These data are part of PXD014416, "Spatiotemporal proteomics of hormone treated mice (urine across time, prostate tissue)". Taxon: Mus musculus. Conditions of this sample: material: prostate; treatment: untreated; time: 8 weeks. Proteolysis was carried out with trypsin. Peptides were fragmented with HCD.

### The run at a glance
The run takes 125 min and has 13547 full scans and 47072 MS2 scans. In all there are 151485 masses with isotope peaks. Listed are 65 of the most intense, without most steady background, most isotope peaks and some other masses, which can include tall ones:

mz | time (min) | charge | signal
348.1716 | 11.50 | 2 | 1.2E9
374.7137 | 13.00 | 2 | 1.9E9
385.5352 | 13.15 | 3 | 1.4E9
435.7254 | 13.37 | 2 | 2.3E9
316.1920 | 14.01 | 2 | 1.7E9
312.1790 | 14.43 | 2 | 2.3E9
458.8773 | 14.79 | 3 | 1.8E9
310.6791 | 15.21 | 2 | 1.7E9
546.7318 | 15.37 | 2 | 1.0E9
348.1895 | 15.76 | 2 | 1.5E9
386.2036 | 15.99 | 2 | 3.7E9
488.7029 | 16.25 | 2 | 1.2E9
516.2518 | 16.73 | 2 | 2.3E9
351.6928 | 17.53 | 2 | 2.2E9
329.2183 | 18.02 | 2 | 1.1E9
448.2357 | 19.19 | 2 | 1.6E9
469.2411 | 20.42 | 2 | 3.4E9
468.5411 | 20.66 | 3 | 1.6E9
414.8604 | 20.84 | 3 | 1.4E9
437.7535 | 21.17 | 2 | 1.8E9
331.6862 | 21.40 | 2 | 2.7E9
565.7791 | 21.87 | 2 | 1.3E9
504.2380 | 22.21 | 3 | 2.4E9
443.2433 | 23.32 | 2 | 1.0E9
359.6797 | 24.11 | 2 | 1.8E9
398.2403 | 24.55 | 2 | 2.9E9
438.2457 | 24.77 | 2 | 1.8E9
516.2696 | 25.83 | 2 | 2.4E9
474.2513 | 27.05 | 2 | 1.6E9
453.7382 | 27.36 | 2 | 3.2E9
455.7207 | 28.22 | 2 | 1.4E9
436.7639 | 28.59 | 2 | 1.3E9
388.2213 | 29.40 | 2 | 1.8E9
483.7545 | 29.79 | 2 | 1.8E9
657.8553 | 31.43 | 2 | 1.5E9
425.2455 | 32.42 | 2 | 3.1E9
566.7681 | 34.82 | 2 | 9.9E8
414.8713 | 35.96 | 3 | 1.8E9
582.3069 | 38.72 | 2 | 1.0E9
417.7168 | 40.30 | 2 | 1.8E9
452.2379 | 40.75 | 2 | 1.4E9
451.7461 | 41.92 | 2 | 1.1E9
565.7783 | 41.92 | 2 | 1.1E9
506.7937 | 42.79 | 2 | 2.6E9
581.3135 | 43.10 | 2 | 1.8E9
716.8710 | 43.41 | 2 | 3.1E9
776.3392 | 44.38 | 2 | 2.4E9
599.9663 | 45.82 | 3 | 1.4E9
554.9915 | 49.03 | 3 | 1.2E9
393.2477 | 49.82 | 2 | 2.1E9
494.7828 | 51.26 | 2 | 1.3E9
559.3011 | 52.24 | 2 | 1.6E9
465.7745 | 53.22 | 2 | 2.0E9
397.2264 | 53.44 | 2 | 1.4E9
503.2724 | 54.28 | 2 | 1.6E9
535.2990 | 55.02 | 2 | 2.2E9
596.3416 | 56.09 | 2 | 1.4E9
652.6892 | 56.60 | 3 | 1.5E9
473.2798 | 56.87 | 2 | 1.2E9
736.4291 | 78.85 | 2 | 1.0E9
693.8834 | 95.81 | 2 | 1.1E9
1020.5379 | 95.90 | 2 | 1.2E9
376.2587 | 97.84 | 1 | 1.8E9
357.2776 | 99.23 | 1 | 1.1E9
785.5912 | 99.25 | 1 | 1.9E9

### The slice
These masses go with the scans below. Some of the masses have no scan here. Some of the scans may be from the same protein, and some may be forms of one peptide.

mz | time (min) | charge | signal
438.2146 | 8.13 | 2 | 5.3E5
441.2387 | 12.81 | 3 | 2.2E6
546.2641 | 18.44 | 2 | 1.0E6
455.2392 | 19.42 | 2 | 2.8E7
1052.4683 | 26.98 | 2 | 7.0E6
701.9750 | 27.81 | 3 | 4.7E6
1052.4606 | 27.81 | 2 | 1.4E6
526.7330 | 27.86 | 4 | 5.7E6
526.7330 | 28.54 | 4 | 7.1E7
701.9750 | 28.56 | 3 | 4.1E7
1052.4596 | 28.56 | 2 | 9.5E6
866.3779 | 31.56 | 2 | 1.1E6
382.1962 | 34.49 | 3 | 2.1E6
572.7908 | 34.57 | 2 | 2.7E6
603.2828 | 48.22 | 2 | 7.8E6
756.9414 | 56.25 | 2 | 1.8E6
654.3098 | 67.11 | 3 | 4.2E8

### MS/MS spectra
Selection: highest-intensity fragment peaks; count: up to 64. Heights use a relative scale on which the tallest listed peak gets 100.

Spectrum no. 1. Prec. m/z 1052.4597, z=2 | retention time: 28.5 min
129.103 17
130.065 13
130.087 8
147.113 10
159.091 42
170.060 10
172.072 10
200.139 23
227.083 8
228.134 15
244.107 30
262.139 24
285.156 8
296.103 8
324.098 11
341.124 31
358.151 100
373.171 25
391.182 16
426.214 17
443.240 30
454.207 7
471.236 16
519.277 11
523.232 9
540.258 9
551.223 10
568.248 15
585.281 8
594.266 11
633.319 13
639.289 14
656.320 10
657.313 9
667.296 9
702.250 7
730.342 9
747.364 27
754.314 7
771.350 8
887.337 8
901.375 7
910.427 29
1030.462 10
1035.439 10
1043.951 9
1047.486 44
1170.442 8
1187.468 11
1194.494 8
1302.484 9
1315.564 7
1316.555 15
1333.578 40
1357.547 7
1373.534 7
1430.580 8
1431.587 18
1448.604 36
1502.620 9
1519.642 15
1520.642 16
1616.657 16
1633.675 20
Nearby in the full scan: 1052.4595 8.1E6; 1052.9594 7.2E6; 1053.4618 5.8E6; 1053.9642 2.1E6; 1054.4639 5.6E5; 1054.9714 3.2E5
Hits:
#1 WGNINAN[+0.9840]GNDHYNNKEDK: firm, 99%
Fragment matches:
129.103 17 y(1)-H2O
130.065 13 unassigned
130.087 8 y(1)-NH3
147.113 10 y(1)
159.091 42 W immonium
170.060 10 unassigned
172.072 10 int. GN
200.139 23 int. NI-CO
227.083 8 unassigned
228.134 15 int. NI
244.107 30 b(2)
262.139 24 y(2)
285.156 8 int. GNI
296.103 8 unassigned
324.098 11 unassigned
341.124 31 b(3)-NH3
358.151 100 b(3)
373.171 25 y(3)-H2O
391.182 16 y(3)
426.214 17 unassigned
443.240 30 a(4)
454.207 7 b(4)-NH3
471.236 16 b(4)
519.277 11 y(4)
523.232 9 unassigned
540.258 9 unassigned
551.223 10 unassigned
568.248 15 b(5)-NH3
585.281 8 b(5)
594.266 11 unassigned
633.319 13 y(5)
639.289 14 b(6)-NH3
656.320 10 b(6)
657.313 9 unassigned
667.296 9 y(11) 2+
702.250 7 unassigned
730.342 9 y(6)-NH3
747.364 27 y(6)
754.314 7 b(7)-NH3
771.350 8 b(7)
887.337 8 unassigned
901.375 7 unassigned
910.427 29 y(7)
1030.462 10 y(8)-NH3
1035.439 10 unassigned
1043.951 9 parent-NH3 2+
1047.486 44 y(8)
1170.442 8 unassigned
1187.468 11 unassigned
1194.494 8 b(11)
1302.484 9 unassigned
1315.564 7 y(11)-H2O
1316.555 15 y(11)-NH3
1333.578 40 y(11)
1357.547 7 b(12)
1373.534 7 unassigned
1430.580 8 y(12)-H2O
1431.587 18 y(12)-NH3
1448.604 36 y(12)
1502.620 9 y(13)-NH3
1519.642 15 y(13)
1520.642 16 y(13) 13C
1616.657 16 y(14)-NH3
1633.675 20 y(14)

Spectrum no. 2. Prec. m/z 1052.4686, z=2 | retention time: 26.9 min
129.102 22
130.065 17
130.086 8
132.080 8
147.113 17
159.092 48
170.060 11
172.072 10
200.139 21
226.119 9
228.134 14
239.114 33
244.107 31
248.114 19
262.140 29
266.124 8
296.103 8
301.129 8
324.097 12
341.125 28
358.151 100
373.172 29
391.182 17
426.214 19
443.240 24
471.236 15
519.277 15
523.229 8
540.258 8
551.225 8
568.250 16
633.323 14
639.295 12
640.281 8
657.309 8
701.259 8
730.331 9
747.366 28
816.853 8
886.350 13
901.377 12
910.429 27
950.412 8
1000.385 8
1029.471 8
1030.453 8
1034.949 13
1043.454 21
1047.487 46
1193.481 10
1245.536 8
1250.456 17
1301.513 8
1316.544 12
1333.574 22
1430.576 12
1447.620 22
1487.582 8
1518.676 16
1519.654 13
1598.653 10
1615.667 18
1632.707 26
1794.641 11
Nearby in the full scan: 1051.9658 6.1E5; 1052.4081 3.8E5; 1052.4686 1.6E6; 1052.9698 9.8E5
Hits:
#1 WGNINANGNDHYNNKEDK at M+1: firm, 99%
Fragment matches:
129.102 22 y(1)-H2O
130.065 17 unassigned
130.086 8 y(1)-NH3
132.080 8 unassigned
147.113 17 y(1)
159.092 48 W immonium
170.060 11 unassigned
172.072 10 int. GN
200.139 21 int. NI-CO
226.119 9 unassigned
228.134 14 int. NI
239.114 33 unassigned
244.107 31 b(2)
248.114 19 unassigned
262.140 29 y(2)
266.124 8 unassigned
296.103 8 unassigned
301.129 8 int. HY
324.097 12 unassigned
341.125 28 b(3)-NH3
358.151 100 b(3)
373.172 29 y(3)-H2O
391.182 17 y(3)
426.214 19 unassigned
443.240 24 a(4)
471.236 15 b(4)
519.277 15 y(4)
523.229 8 unassigned
540.258 8 unassigned
551.225 8 unassigned
568.250 16 b(5)-NH3
633.323 14 y(5)
639.295 12 b(6)-NH3
640.281 8 unassigned
657.309 8 unassigned
701.259 8 unassigned
730.331 9 y(6)-NH3
747.366 28 y(6)
816.853 8 y(14) 2+
886.350 13 unassigned
901.377 12 unassigned
910.429 27 y(7)
950.412 8 y(17)-NH3 2+
1000.385 8 unassigned
1029.471 8 y(8)-H2O
1030.453 8 y(8)-NH3
1034.949 13 unassigned
1043.454 21 parent-NH3 2+
1047.487 46 y(8)
1193.481 10 unassigned
1245.536 8 unassigned
1250.456 17 unassigned
1301.513 8 unassigned
1316.544 12 y(11)-NH3
1333.574 22 y(11)
1430.576 12 unassigned
1447.620 22 y(12)
1487.582 8 unassigned
1518.676 16 unassigned
1519.654 13 unassigned
1598.653 10 unassigned
1615.667 18 y(14)-NH3
1632.707 26 y(14)
1794.641 11 unassigned

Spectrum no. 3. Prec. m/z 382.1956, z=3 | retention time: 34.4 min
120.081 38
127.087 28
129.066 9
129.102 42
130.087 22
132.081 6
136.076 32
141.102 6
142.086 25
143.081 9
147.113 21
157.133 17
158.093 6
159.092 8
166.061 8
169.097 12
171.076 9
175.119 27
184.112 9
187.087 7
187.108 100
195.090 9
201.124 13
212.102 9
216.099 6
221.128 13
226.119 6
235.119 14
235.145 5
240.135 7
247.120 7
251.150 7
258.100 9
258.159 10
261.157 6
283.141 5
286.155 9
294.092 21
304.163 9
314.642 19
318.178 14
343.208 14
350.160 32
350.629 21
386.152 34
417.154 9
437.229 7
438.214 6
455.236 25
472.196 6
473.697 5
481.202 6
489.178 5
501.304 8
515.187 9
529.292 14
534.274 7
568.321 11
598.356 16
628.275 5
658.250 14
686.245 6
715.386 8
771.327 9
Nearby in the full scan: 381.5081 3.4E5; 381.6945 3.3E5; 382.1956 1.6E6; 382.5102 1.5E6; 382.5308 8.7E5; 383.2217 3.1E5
Hits:
#1 DVNTFIHGNK: firm, 99%
Fragment matches:
120.081 38 F immonium
127.087 28 unassigned
129.066 9 unassigned
129.102 42 y(1)-H2O
130.087 22 y(1)-NH3
132.081 6 unassigned
136.076 32 unassigned
141.102 6 unassigned
142.086 25 unassigned
143.081 9 unassigned
147.113 21 y(1)
157.133 17 unassigned
158.093 6 unassigned
159.092 8 unassigned
166.061 8 unassigned
169.097 12 unassigned
171.076 9 unassigned
175.119 27 unassigned
184.112 9 unassigned
187.087 7 unassigned
187.108 100 a(2)
195.090 9 unassigned
201.124 13 unassigned
212.102 9 unassigned
216.099 6 unassigned
221.128 13 unassigned
226.119 6 unassigned
235.119 14 unassigned
235.145 5 unassigned
240.135 7 unassigned
247.120 7 unassigned
251.150 7 unassigned
258.100 9 unassigned
258.159 10 unassigned
261.157 6 y(2)
283.141 5 unassigned
286.155 9 unassigned
294.092 21 unassigned
304.163 9 unassigned
314.642 19 unassigned
318.178 14 y(3)
343.208 14 unassigned
350.160 32 unassigned
350.629 21 unassigned
386.152 34 unassigned
417.154 9 unassigned
437.229 7 y(4)-H2O
438.214 6 y(4)-NH3
455.236 25 y(4)
472.196 6 unassigned
473.697 5 unassigned
481.202 6 unassigned
489.178 5 unassigned
501.304 8 unassigned
515.187 9 unassigned
529.292 14 unassigned
534.274 7 unassigned
568.321 11 y(5)
598.356 16 unassigned
628.275 5 unassigned
658.250 14 unassigned
686.245 6 unassigned
715.386 8 y(6)
771.327 9 unassigned

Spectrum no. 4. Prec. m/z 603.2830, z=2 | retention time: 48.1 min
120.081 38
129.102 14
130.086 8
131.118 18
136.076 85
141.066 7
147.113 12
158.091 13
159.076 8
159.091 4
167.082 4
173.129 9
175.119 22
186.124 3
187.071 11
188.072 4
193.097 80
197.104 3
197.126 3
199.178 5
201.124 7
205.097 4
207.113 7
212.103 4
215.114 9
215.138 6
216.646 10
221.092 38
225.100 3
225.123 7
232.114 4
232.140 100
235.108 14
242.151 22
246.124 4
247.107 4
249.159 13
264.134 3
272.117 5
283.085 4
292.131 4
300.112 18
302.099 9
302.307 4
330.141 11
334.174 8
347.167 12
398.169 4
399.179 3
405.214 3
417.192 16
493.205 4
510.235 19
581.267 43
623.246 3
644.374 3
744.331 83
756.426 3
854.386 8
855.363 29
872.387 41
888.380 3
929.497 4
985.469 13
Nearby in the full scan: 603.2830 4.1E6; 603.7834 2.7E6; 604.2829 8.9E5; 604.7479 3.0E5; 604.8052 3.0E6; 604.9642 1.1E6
Hits:
#1 GYLQYAYDGR: firm, 99%
Fragment matches:
120.081 38 unassigned
129.102 14 unassigned
130.086 8 unassigned
131.118 18 unassigned
136.076 85 Y immonium
141.066 7 unassigned
147.113 12 unassigned
158.091 13 y(1)-NH3
159.076 8 unassigned
159.091 4 unassigned
167.082 4 unassigned
173.129 9 unassigned
175.119 22 y(1)
186.124 3 unassigned
187.071 11 unassigned
188.072 4 unassigned
193.097 80 a(2)
197.104 3 unassigned
197.126 3 unassigned
199.178 5 unassigned
201.124 7 unassigned
205.097 4 unassigned
207.113 7 int. YA-CO
212.103 4 unassigned
215.114 9 y(2)-NH3
215.138 6 unassigned
216.646 10 unassigned
221.092 38 b(2)
225.100 3 unassigned
225.123 7 unassigned
232.114 4 unassigned
232.140 100 y(2)
235.108 14 int. YA
242.151 22 int. LQ
246.124 4 unassigned
247.107 4 unassigned
249.159 13 unassigned
264.134 3 int. QY-CO
272.117 5 unassigned
283.085 4 unassigned
292.131 4 int. QY
300.112 18 unassigned
302.099 9 unassigned
302.307 4 unassigned
330.141 11 y(3)-NH3
334.174 8 b(3)
347.167 12 y(3)
398.169 4 int. YAY
399.179 3 unassigned
405.214 3 int. YLQ
417.192 16 unassigned
493.205 4 y(4)-NH3
510.235 19 y(4)
581.267 43 y(5)
623.246 3 unassigned
644.374 3 unassigned
744.331 83 y(6)
756.426 3 unassigned
854.386 8 y(7)-H2O
855.363 29 y(7)-NH3
872.387 41 y(7)
888.380 3 unassigned
929.497 4 unassigned
985.469 13 y(8)

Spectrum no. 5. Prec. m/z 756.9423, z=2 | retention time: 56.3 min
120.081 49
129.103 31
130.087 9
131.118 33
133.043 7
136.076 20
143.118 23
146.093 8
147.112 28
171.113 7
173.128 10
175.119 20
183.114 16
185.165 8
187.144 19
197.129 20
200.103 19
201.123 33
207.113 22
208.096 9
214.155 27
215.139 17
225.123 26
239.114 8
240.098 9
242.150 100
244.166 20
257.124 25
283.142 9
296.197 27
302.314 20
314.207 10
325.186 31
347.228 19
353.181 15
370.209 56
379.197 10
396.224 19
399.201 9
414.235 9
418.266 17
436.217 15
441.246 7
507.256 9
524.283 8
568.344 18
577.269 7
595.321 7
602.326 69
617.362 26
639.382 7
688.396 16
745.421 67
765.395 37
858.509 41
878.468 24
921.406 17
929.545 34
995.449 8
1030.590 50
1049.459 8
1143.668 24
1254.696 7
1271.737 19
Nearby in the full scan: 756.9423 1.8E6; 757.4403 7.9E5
Hits:
#1 IQQLTALGAAQATVK: firm, 99%
Fragment matches:
120.081 49 unassigned
129.103 31 y(1)-H2O
130.087 9 y(1)-NH3
131.118 33 unassigned
133.043 7 unassigned
136.076 20 unassigned
143.118 23 int. LG-CO
146.093 8 unassigned
147.112 28 y(1)
171.113 7 int. LG
173.128 10 int. TV-CO
175.119 20 unassigned
183.114 16 int. TV-H2O
185.165 8 unassigned
187.144 19 int. LT-CO
197.129 20 int. LT-H2O
200.103 19 int. AQ
201.123 33 int. TV
207.113 22 unassigned
208.096 9 unassigned
214.155 27 a(2)
215.139 17 int. LT
225.123 26 b(2)-NH3
239.114 8 unassigned
240.098 9 unassigned
242.150 100 b(2)
244.166 20 unassigned
257.124 25 int. QQ
283.142 9 unassigned
296.197 27 unassigned
302.314 20 unassigned
314.207 10 unassigned
325.186 31 unassigned
347.228 19 y(3)
353.181 15 b(3)-NH3
370.209 56 b(3)
379.197 10 unassigned
396.224 19 unassigned
399.201 9 unassigned
414.235 9 int. QLTA
418.266 17 y(4)
436.217 15 unassigned
441.246 7 unassigned
507.256 9 unassigned
524.283 8 unassigned
568.344 18 unassigned
577.269 7 unassigned
595.321 7 unassigned
602.326 69 unassigned
617.362 26 y(6)
639.382 7 unassigned
688.396 16 y(7)
745.421 67 y(8)
765.395 37 unassigned
858.509 41 y(9)
878.468 24 unassigned
921.406 17 unassigned
929.545 34 y(10)
995.449 8 unassigned
1030.590 50 y(11)
1049.459 8 unassigned
1143.668 24 y(12)
1254.696 7 y(13)-NH3
1271.737 19 y(13)

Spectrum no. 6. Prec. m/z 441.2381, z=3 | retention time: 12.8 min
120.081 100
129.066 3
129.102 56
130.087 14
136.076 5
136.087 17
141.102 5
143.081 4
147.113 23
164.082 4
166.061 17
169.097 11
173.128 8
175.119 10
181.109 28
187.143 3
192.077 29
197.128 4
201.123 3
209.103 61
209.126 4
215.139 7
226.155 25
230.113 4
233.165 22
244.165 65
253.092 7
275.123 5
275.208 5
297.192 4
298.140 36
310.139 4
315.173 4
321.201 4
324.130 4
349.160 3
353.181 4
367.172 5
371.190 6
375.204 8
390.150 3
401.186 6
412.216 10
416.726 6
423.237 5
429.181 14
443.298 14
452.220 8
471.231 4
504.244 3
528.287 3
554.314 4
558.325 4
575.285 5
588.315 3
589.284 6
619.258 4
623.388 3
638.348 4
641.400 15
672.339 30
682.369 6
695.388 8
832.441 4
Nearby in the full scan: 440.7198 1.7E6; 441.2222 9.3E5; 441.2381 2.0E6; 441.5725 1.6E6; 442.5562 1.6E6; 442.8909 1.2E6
Hits:
#1 FLTQHHDAKPK: firm, 99%
Fragment matches:
120.081 100 F immonium
129.066 3 unassigned
129.102 56 y(1)-H2O
130.087 14 y(1)-NH3
136.076 5 unassigned
136.087 17 unassigned
141.102 5 unassigned
143.081 4 unassigned
147.113 23 y(1)
164.082 4 unassigned
166.061 17 unassigned
169.097 11 unassigned
173.128 8 unassigned
175.119 10 unassigned
181.109 28 unassigned
187.143 3 unassigned
192.077 29 unassigned
197.128 4 unassigned
201.123 3 unassigned
209.103 61 unassigned
209.126 4 unassigned
215.139 7 unassigned
226.155 25 y(2)-H2O
230.113 4 unassigned
233.165 22 a(2)
244.165 65 y(2)
253.092 7 unassigned
275.123 5 unassigned
275.208 5 unassigned
297.192 4 int. AKP
298.140 36 unassigned
310.139 4 unassigned
315.173 4 unassigned
321.201 4 unassigned
324.130 4 int. HDA
349.160 3 int. TQH-H2O
353.181 4 unassigned
367.172 5 int. TQH
371.190 6 unassigned
375.204 8 unassigned
390.150 3 int. HHD
401.186 6 unassigned
412.216 10 int. DAKP
416.726 6 y(7) 2+
423.237 5 unassigned
429.181 14 unassigned
443.298 14 y(4)
452.220 8 unassigned
471.231 4 unassigned
504.244 3 unassigned
528.287 3 unassigned
554.314 4 unassigned
558.325 4 y(5)
575.285 5 unassigned
588.315 3 unassigned
589.284 6 unassigned
619.258 4 unassigned
623.388 3 unassigned
638.348 4 unassigned
641.400 15 unassigned
672.339 30 unassigned
682.369 6 unassigned
695.388 8 y(6)
832.441 4 y(7)

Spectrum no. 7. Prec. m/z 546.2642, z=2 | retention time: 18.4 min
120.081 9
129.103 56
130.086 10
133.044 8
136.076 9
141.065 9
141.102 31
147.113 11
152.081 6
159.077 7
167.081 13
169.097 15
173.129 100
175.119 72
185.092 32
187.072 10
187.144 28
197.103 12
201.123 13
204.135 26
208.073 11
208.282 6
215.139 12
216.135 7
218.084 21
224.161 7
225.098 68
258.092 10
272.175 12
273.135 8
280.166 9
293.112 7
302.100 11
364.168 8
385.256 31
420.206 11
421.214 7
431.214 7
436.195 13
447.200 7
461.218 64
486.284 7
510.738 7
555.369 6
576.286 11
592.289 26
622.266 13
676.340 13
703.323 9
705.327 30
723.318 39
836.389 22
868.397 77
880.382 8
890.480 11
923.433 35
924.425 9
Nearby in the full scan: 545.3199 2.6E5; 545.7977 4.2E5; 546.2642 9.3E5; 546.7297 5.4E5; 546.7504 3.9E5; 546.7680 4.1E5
Hits:
#1 APSLTSDSEGK: firm, 99%
Fragment matches:
120.081 9 unassigned
129.103 56 y(1)-H2O
130.086 10 y(1)-NH3
133.044 8 unassigned
136.076 9 unassigned
141.065 9 unassigned
141.102 31 a(2)
147.113 11 y(1)
152.081 6 unassigned
159.077 7 unassigned
167.081 13 unassigned
169.097 15 b(2)
173.129 100 unassigned
175.119 72 unassigned
185.092 32 unassigned
187.072 10 unassigned
187.144 28 unassigned
197.103 12 unassigned
201.123 13 unassigned
204.135 26 y(2)
208.073 11 unassigned
208.282 6 unassigned
215.139 12 unassigned
216.135 7 unassigned
218.084 21 unassigned
224.161 7 unassigned
225.098 68 unassigned
258.092 10 unassigned
272.175 12 unassigned
273.135 8 unassigned
280.166 9 unassigned
293.112 7 unassigned
302.100 11 unassigned
364.168 8 unassigned
385.256 31 unassigned
420.206 11 y(4)
421.214 7 unassigned
431.214 7 unassigned
436.195 13 unassigned
447.200 7 unassigned
461.218 64 unassigned
486.284 7 unassigned
510.738 7 y(10) 2+
555.369 6 unassigned
576.286 11 unassigned
592.289 26 unassigned
622.266 13 y(6)
676.340 13 unassigned
703.323 9 unassigned
705.327 30 unassigned
723.318 39 y(7)
836.389 22 y(8)
868.397 77 unassigned
880.382 8 unassigned
890.480 11 unassigned
923.433 35 y(9)
924.425 9 unassigned

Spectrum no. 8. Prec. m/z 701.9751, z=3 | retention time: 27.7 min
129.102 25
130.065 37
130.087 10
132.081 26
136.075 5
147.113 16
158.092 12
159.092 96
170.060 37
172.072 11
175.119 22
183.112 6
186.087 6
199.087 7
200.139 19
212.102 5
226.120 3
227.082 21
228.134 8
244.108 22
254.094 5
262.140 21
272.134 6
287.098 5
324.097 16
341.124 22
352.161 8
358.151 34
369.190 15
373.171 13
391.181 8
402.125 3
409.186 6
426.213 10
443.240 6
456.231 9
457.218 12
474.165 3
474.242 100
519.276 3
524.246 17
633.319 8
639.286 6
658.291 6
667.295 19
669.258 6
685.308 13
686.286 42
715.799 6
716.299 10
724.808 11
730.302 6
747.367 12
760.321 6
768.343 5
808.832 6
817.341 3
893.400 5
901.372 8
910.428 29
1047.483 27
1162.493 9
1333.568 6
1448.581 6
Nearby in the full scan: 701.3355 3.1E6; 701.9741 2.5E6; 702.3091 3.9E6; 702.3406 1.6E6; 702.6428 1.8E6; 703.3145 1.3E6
The same neutral mass as scan 1, at another charge. The peaks in common include scan 1's y(4), y(5), y(6), y(7), y(8), y(11), y(11) 2+ and y(12).
Hits:
#1 WGNINAN[+0.9840]GNDHYNNKEDK: firm, 99%
Fragment matches:
129.102 25 y(1)-H2O
130.065 37 unassigned
130.087 10 y(1)-NH3
132.081 26 unassigned
136.075 5 Y immonium
147.113 16 y(1)
158.092 12 int. NA-CO
159.092 96 W immonium
170.060 37 unassigned
172.072 11 int. GN
175.119 22 unassigned
183.112 6 unassigned
186.087 6 int. NA
199.087 7 unassigned
200.139 19 int. NI-CO
212.102 5 unassigned
226.120 3 unassigned
227.082 21 unassigned
228.134 8 int. NI
244.108 22 b(2)
254.094 5 unassigned
262.140 21 y(2)
272.134 6 unassigned
287.098 5 int. N[+0.9840]GN
324.097 16 unassigned
341.124 22 b(3)-NH3
352.161 8 unassigned
358.151 34 b(3)
369.190 15 unassigned
373.171 13 y(3)-H2O
391.181 8 y(3)
402.125 3 int. N[+0.9840]GND
409.186 6 unassigned
426.213 10 unassigned
443.240 6 unassigned
456.231 9 unassigned
457.218 12 unassigned
474.165 3 unassigned
474.242 100 unassigned
519.276 3 y(4)
524.246 17 y(8) 2+
633.319 8 y(5)
639.286 6 b(6)-NH3
658.291 6 y(11)-H2O 2+
667.295 19 y(11) 2+
669.258 6 unassigned
685.308 13 unassigned
686.286 42 unassigned
715.799 6 y(12)-H2O 2+
716.299 10 y(12)-NH3 2+
724.808 11 y(12) 2+
730.302 6 unassigned
747.367 12 y(6)
760.321 6 y(13) 2+
768.343 5 unassigned
808.832 6 y(14)-NH3 2+
817.341 3 y(14) 2+
893.400 5 y(7)-NH3
901.372 8 unassigned
910.428 29 y(7)
1047.483 27 y(8)
1162.493 9 y(9)
1333.568 6 y(11)
1448.581 6 y(12)

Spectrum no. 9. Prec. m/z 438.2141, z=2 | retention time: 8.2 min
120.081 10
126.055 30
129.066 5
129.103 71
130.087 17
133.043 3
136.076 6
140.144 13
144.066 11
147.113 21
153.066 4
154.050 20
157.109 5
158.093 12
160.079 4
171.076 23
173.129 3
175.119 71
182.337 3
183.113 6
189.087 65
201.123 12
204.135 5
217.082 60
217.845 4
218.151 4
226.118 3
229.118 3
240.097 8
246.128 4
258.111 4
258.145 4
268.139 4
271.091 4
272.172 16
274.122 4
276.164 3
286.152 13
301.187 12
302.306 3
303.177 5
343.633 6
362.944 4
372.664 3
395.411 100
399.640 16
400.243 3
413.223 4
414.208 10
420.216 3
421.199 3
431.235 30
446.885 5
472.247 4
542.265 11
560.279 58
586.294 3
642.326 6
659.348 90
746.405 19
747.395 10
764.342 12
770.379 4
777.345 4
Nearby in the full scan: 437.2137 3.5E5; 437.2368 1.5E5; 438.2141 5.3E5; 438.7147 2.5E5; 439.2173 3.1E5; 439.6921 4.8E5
Hits:
#1 SEVEQQR: firm, 99%
Fragment matches:
120.081 10 unassigned
126.055 30 unassigned
129.066 5 unassigned
129.103 71 unassigned
130.087 17 unassigned
133.043 3 unassigned
136.076 6 unassigned
140.144 13 unassigned
144.066 11 unassigned
147.113 21 unassigned
153.066 4 unassigned
154.050 20 unassigned
157.109 5 y(1)-H2O
158.093 12 y(1)-NH3
160.079 4 unassigned
171.076 23 unassigned
173.129 3 unassigned
175.119 71 y(1)
182.337 3 unassigned
183.113 6 unassigned
189.087 65 a(2)
201.123 12 int. EV-CO
204.135 5 unassigned
217.082 60 b(2)
217.845 4 unassigned
218.151 4 unassigned
226.118 3 unassigned
229.118 3 int. EV
240.097 8 int. EQ-H2O
246.128 4 unassigned
258.111 4 int. EQ
258.145 4 unassigned
268.139 4 unassigned
271.091 4 unassigned
272.172 16 unassigned
274.122 4 unassigned
276.164 3 unassigned
286.152 13 y(2)-NH3
301.187 12 unassigned
302.306 3 unassigned
303.177 5 y(2)
343.633 6 unassigned
362.944 4 unassigned
372.664 3 unassigned
395.411 100 unassigned
399.640 16 unassigned
400.243 3 unassigned
413.223 4 y(3)-H2O
414.208 10 y(3)-NH3
420.216 3 unassigned
421.199 3 unassigned
431.235 30 y(3)
446.885 5 unassigned
472.247 4 unassigned
542.265 11 y(4)-H2O
560.279 58 y(4)
586.294 3 unassigned
642.326 6 y(5)-NH3
659.348 90 y(5)
746.405 19 unassigned
747.395 10 unassigned
764.342 12 unassigned
770.379 4 y(6)-H2O
777.345 4 unassigned

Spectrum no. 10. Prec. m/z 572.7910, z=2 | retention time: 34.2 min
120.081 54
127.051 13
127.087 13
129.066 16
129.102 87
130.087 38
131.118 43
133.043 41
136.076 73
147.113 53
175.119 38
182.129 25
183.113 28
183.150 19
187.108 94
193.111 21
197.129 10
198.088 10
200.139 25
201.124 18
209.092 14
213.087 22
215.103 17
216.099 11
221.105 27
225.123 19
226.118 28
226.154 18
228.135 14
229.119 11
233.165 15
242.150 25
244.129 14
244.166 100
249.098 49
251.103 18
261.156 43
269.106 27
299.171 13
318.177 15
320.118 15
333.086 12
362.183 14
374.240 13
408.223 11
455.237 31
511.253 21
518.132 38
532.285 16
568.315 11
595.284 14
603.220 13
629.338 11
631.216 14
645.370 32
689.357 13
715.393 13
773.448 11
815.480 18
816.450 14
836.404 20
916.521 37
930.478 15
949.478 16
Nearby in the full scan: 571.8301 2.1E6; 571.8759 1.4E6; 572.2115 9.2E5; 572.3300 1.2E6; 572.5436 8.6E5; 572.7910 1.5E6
Same neutral mass as scan 3, at another charge and at about the same time. Recurring here: that scan's y(1), y(2), y(3), y(4), y(5) and y(6).
Hits:
#1 DVNTFIHGNK: firm, 99%
Fragment matches:
120.081 54 F immonium
127.051 13 unassigned
127.087 13 unassigned
129.066 16 unassigned
129.102 87 y(1)-H2O
130.087 38 y(1)-NH3
131.118 43 unassigned
133.043 41 unassigned
136.076 73 unassigned
147.113 53 y(1)
175.119 38 unassigned
182.129 25 unassigned
183.113 28 unassigned
183.150 19 unassigned
187.108 94 a(2)
193.111 21 unassigned
197.129 10 unassigned
198.088 10 unassigned
200.139 25 unassigned
201.124 18 unassigned
209.092 14 unassigned
213.087 22 unassigned
215.103 17 b(2)
216.099 11 unassigned
221.105 27 unassigned
225.123 19 unassigned
226.118 28 unassigned
226.154 18 unassigned
228.135 14 unassigned
229.119 11 unassigned
233.165 15 unassigned
242.150 25 unassigned
244.129 14 y(2)-NH3
244.166 100 unassigned
249.098 49 unassigned
251.103 18 unassigned
261.156 43 y(2)
269.106 27 unassigned
299.171 13 unassigned
318.177 15 y(3)
320.118 15 unassigned
333.086 12 unassigned
362.183 14 unassigned
374.240 13 unassigned
408.223 11 unassigned
455.237 31 y(4)
511.253 21 unassigned
518.132 38 unassigned
532.285 16 unassigned
568.315 11 y(5)
595.284 14 unassigned
603.220 13 unassigned
629.338 11 unassigned
631.216 14 unassigned
645.370 32 unassigned
689.357 13 unassigned
715.393 13 y(6)
773.448 11 unassigned
815.480 18 unassigned
816.450 14 unassigned
836.404 20 unassigned
916.521 37 unassigned
930.478 15 y(8)
949.478 16 unassigned

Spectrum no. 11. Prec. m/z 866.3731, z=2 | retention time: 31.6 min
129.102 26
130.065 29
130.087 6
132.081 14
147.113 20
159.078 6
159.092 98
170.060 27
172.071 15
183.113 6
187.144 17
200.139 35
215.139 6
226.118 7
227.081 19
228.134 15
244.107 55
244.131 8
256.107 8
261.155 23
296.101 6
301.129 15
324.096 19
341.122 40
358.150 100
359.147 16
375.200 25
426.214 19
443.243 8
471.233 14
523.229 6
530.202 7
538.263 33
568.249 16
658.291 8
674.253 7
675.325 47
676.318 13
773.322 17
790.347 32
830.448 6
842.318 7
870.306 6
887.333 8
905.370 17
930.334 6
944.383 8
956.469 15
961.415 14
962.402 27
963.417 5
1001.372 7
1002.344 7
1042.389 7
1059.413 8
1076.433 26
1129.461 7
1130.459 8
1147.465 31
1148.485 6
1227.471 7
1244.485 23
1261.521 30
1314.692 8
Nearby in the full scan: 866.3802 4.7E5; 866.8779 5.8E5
Compared with scan 8, the neutral mass is about 372.17 Da lighter. Shared peaks include scan 8's b(2), b(3) and y(1). Moved by the same mass: that scan's y(5) to 261.155 (y(2) here), y(6) to 375.200 (y(3) here), y(7) to 538.263 (y(4) here), y(8) to 675.325 (y(5) here), y(12) to 1076.433 (y(9) here).
Hits:
#1 WGNINANGN[+0.9840]DHYNNK: fair, 70%
#2 WGNINAN[+0.9840]GNDHYNNK: speculative, 25%
The doubt is over which residue is modified.
Fragment matches for the leading candidate:
129.102 26 y(1)-H2O
130.065 29 unassigned
130.087 6 y(1)-NH3
132.081 14 unassigned
147.113 20 y(1)
159.078 6 unassigned
159.092 98 W immonium
170.060 27 unassigned
172.071 15 int. GN
183.113 6 unassigned
187.144 17 unassigned
200.139 35 int. NI-CO
215.139 6 unassigned
226.118 7 unassigned
227.081 19 unassigned
228.134 15 int. NI
244.107 55 b(2)
244.131 8 y(2)-NH3
256.107 8 unassigned
261.155 23 y(2)
296.101 6 unassigned
301.129 15 int. HY
324.096 19 unassigned
341.122 40 b(3)-NH3
358.150 100 b(3)
359.147 16 unassigned
375.200 25 y(3)
426.214 19 unassigned
443.243 8 unassigned
471.233 14 b(4)
523.229 6 unassigned
530.202 7 y(9)-NH3 2+
538.263 33 y(4)
568.249 16 b(5)-NH3
658.291 8 y(5)-NH3
674.253 7 unassigned
675.325 47 y(5)
676.318 13 unassigned
773.322 17 y(6)-NH3
790.347 32 y(6)
830.448 6 unassigned
842.318 7 unassigned
870.306 6 unassigned
887.333 8 unassigned
905.370 17 y(7)
930.334 6 unassigned
944.383 8 y(8)-H2O
956.469 15 unassigned
961.415 14 unassigned
962.402 27 y(8)
963.417 5 unassigned
1001.372 7 unassigned
1002.344 7 unassigned
1042.389 7 unassigned
1059.413 8 y(9)-NH3
1076.433 26 y(9)
1129.461 7 y(10)-H2O
1130.459 8 y(10)-NH3
1147.465 31 y(10)
1148.485 6 unassigned
1227.471 7 unassigned
1244.485 23 y(11)-NH3
1261.521 30 y(11)
1314.692 8 unassigned

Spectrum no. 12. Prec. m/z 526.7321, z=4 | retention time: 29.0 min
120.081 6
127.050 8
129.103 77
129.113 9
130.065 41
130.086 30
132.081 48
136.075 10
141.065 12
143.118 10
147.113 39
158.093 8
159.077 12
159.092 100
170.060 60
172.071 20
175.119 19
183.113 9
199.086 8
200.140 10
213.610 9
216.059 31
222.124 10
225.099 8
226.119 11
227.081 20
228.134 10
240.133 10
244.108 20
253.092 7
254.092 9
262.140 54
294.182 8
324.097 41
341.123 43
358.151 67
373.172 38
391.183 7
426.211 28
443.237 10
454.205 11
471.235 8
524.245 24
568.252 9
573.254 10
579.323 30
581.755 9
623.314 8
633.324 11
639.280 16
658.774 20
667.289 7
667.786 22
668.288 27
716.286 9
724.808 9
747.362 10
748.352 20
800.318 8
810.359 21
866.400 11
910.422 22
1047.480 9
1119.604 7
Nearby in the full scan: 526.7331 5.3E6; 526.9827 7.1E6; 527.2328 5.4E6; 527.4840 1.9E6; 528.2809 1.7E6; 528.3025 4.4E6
Same neutral mass as scan 8, at another charge. A modification may sit on another residue here, which would move the fragments between the two sites. Recurring here: that scan's y(2), y(3), y(5), y(6), y(7), y(8), y(8) 2+ and y(12) 2+.
Hits:
#1 WGNINANGN[+0.9840]DHYNNKEDK: fair, 65%
#2 WGNINAN[+0.9840]GNDHYNNKEDK: speculative, 35%
The doubt is over which residue is modified.
Fragment matches for the leading candidate:
120.081 6 unassigned
127.050 8 unassigned
129.103 77 y(1)-H2O
129.113 9 unassigned
130.065 41 unassigned
130.086 30 y(1)-NH3
132.081 48 unassigned
136.075 10 Y immonium
141.065 12 unassigned
143.118 10 unassigned
147.113 39 y(1)
158.093 8 unassigned
159.077 12 unassigned
159.092 100 W immonium
170.060 60 unassigned
172.071 20 int. GN
175.119 19 unassigned
183.113 9 unassigned
199.086 8 unassigned
200.140 10 int. NI-CO
213.610 9 unassigned
216.059 31 unassigned
222.124 10 unassigned
225.099 8 int. DH-CO
226.119 11 unassigned
227.081 20 unassigned
228.134 10 int. NI
240.133 10 unassigned
244.108 20 b(2)
253.092 7 int. DH
254.092 9 unassigned
262.140 54 y(2)
294.182 8 unassigned
324.097 41 unassigned
341.123 43 b(3)-NH3
358.151 67 b(3)
373.172 38 y(3)-H2O
391.183 7 y(3)
426.211 28 unassigned
443.237 10 a(4)
454.205 11 b(4)-NH3
471.235 8 b(4)
524.245 24 y(8) 2+
568.252 9 b(5)-NH3
573.254 10 y(9)-NH3 2+
579.323 30 unassigned
581.755 9 y(9) 2+
623.314 8 unassigned
633.324 11 y(5)
639.280 16 y(10) 2+
658.774 20 y(11)-H2O 2+
667.289 7 unassigned
667.786 22 y(11) 2+
668.288 27 y(11) 2+ 13C
716.286 9 y(12)-NH3 2+
724.808 9 y(12) 2+
747.362 10 y(6)
748.352 20 unassigned
800.318 8 unassigned
810.359 21 b(8)-NH3
866.400 11 unassigned
910.422 22 y(7)
1047.480 9 y(8)
1119.604 7 unassigned

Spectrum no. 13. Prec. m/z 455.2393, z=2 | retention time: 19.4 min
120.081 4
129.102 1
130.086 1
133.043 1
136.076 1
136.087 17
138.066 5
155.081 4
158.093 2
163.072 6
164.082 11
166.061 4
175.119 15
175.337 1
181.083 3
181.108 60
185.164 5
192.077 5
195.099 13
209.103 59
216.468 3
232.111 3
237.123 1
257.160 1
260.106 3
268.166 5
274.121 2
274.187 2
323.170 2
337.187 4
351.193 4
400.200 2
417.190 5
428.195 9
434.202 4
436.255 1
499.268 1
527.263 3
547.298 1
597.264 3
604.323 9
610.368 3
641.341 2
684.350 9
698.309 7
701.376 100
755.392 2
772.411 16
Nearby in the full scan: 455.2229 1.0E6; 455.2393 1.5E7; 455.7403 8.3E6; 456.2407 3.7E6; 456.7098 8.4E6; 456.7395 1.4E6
Hits:
#1 HAPGLC[+57.0215]VR: firm, 99%
Fragment matches:
120.081 4 unassigned
129.102 1 unassigned
130.086 1 unassigned
133.043 1 C(cam) immonium
136.076 1 unassigned
136.087 17 unassigned
138.066 5 unassigned
155.081 4 int. PG
158.093 2 y(1)-NH3
163.072 6 unassigned
164.082 11 unassigned
166.061 4 unassigned
175.119 15 y(1)
175.337 1 unassigned
181.083 3 unassigned
181.108 60 a(2)
185.164 5 unassigned
192.077 5 unassigned
195.099 13 unassigned
209.103 59 b(2)
216.468 3 unassigned
232.111 3 int. C[+57.0215]V-CO
237.123 1 unassigned
257.160 1 y(2)-NH3
260.106 3 int. C[+57.0215]V
268.166 5 int. PGL
274.121 2 int. LC[+57.0215]
274.187 2 y(2)
323.170 2 unassigned
337.187 4 unassigned
351.193 4 y(6) 2+
400.200 2 unassigned
417.190 5 y(3)-NH3
428.195 9 int. PGLC[+57.0215]
434.202 4 unassigned
436.255 1 unassigned
499.268 1 unassigned
527.263 3 int. PGLC[+57.0215]V
547.298 1 y(4)
597.264 3 unassigned
604.323 9 y(5)
610.368 3 unassigned
641.341 2 unassigned
684.350 9 y(6)-NH3
698.309 7 unassigned
701.376 100 y(6)
755.392 2 y(7)-NH3
772.411 16 y(7)

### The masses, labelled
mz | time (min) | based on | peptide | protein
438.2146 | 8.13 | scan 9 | SEVEQQR | Niban1
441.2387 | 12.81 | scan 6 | FLTQHHDAKPK | Ang
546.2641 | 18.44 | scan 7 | APSLTSDSEGK | Sec16a
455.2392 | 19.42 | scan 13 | HAPGLC[+57.0215]VR | Sbp
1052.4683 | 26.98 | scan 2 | WGNINANGNDHYNNKEDK at M+1 | Sbp
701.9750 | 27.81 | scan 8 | WGNINAN[+0.9840]GNDHYNNKEDK | Sbp
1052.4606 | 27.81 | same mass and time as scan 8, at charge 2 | WGNINAN[+0.9840]GNDHYNNKEDK | Sbp
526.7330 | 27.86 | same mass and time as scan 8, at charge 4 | WGNINAN[+0.9840]GNDHYNNKEDK | Sbp
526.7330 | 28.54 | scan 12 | WGNINANGN[+0.9840]DHYNNKEDK (site uncertain) | Sbp
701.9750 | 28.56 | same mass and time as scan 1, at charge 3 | WGNINAN[+0.9840]GNDHYNNKEDK | Sbp
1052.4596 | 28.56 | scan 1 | WGNINAN[+0.9840]GNDHYNNKEDK | Sbp
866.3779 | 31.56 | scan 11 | WGNINANGN[+0.9840]DHYNNK (site uncertain) | Sbp
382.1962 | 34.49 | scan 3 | DVNTFIHGNK | Ang
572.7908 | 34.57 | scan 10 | DVNTFIHGNK | Ang
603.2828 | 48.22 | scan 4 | GYLQYAYDGR | H2-Q10
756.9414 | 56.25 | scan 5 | IQQLTALGAAQATVK | Pfdn5
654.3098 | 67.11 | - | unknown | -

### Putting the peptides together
- Scans 1, 2, 8, 11, 12 and 13: 3 peptides of Prostatic spermine-binding protein (Sbp, P15501). These scans cover residues 136-143 and 149-166 of its 199 residues.
- Scans 3, 6 and 10: 2 peptides of Angiogenin (Ang, P21570). These scans cover residues 33-43 and 65-74 of its 145 residues.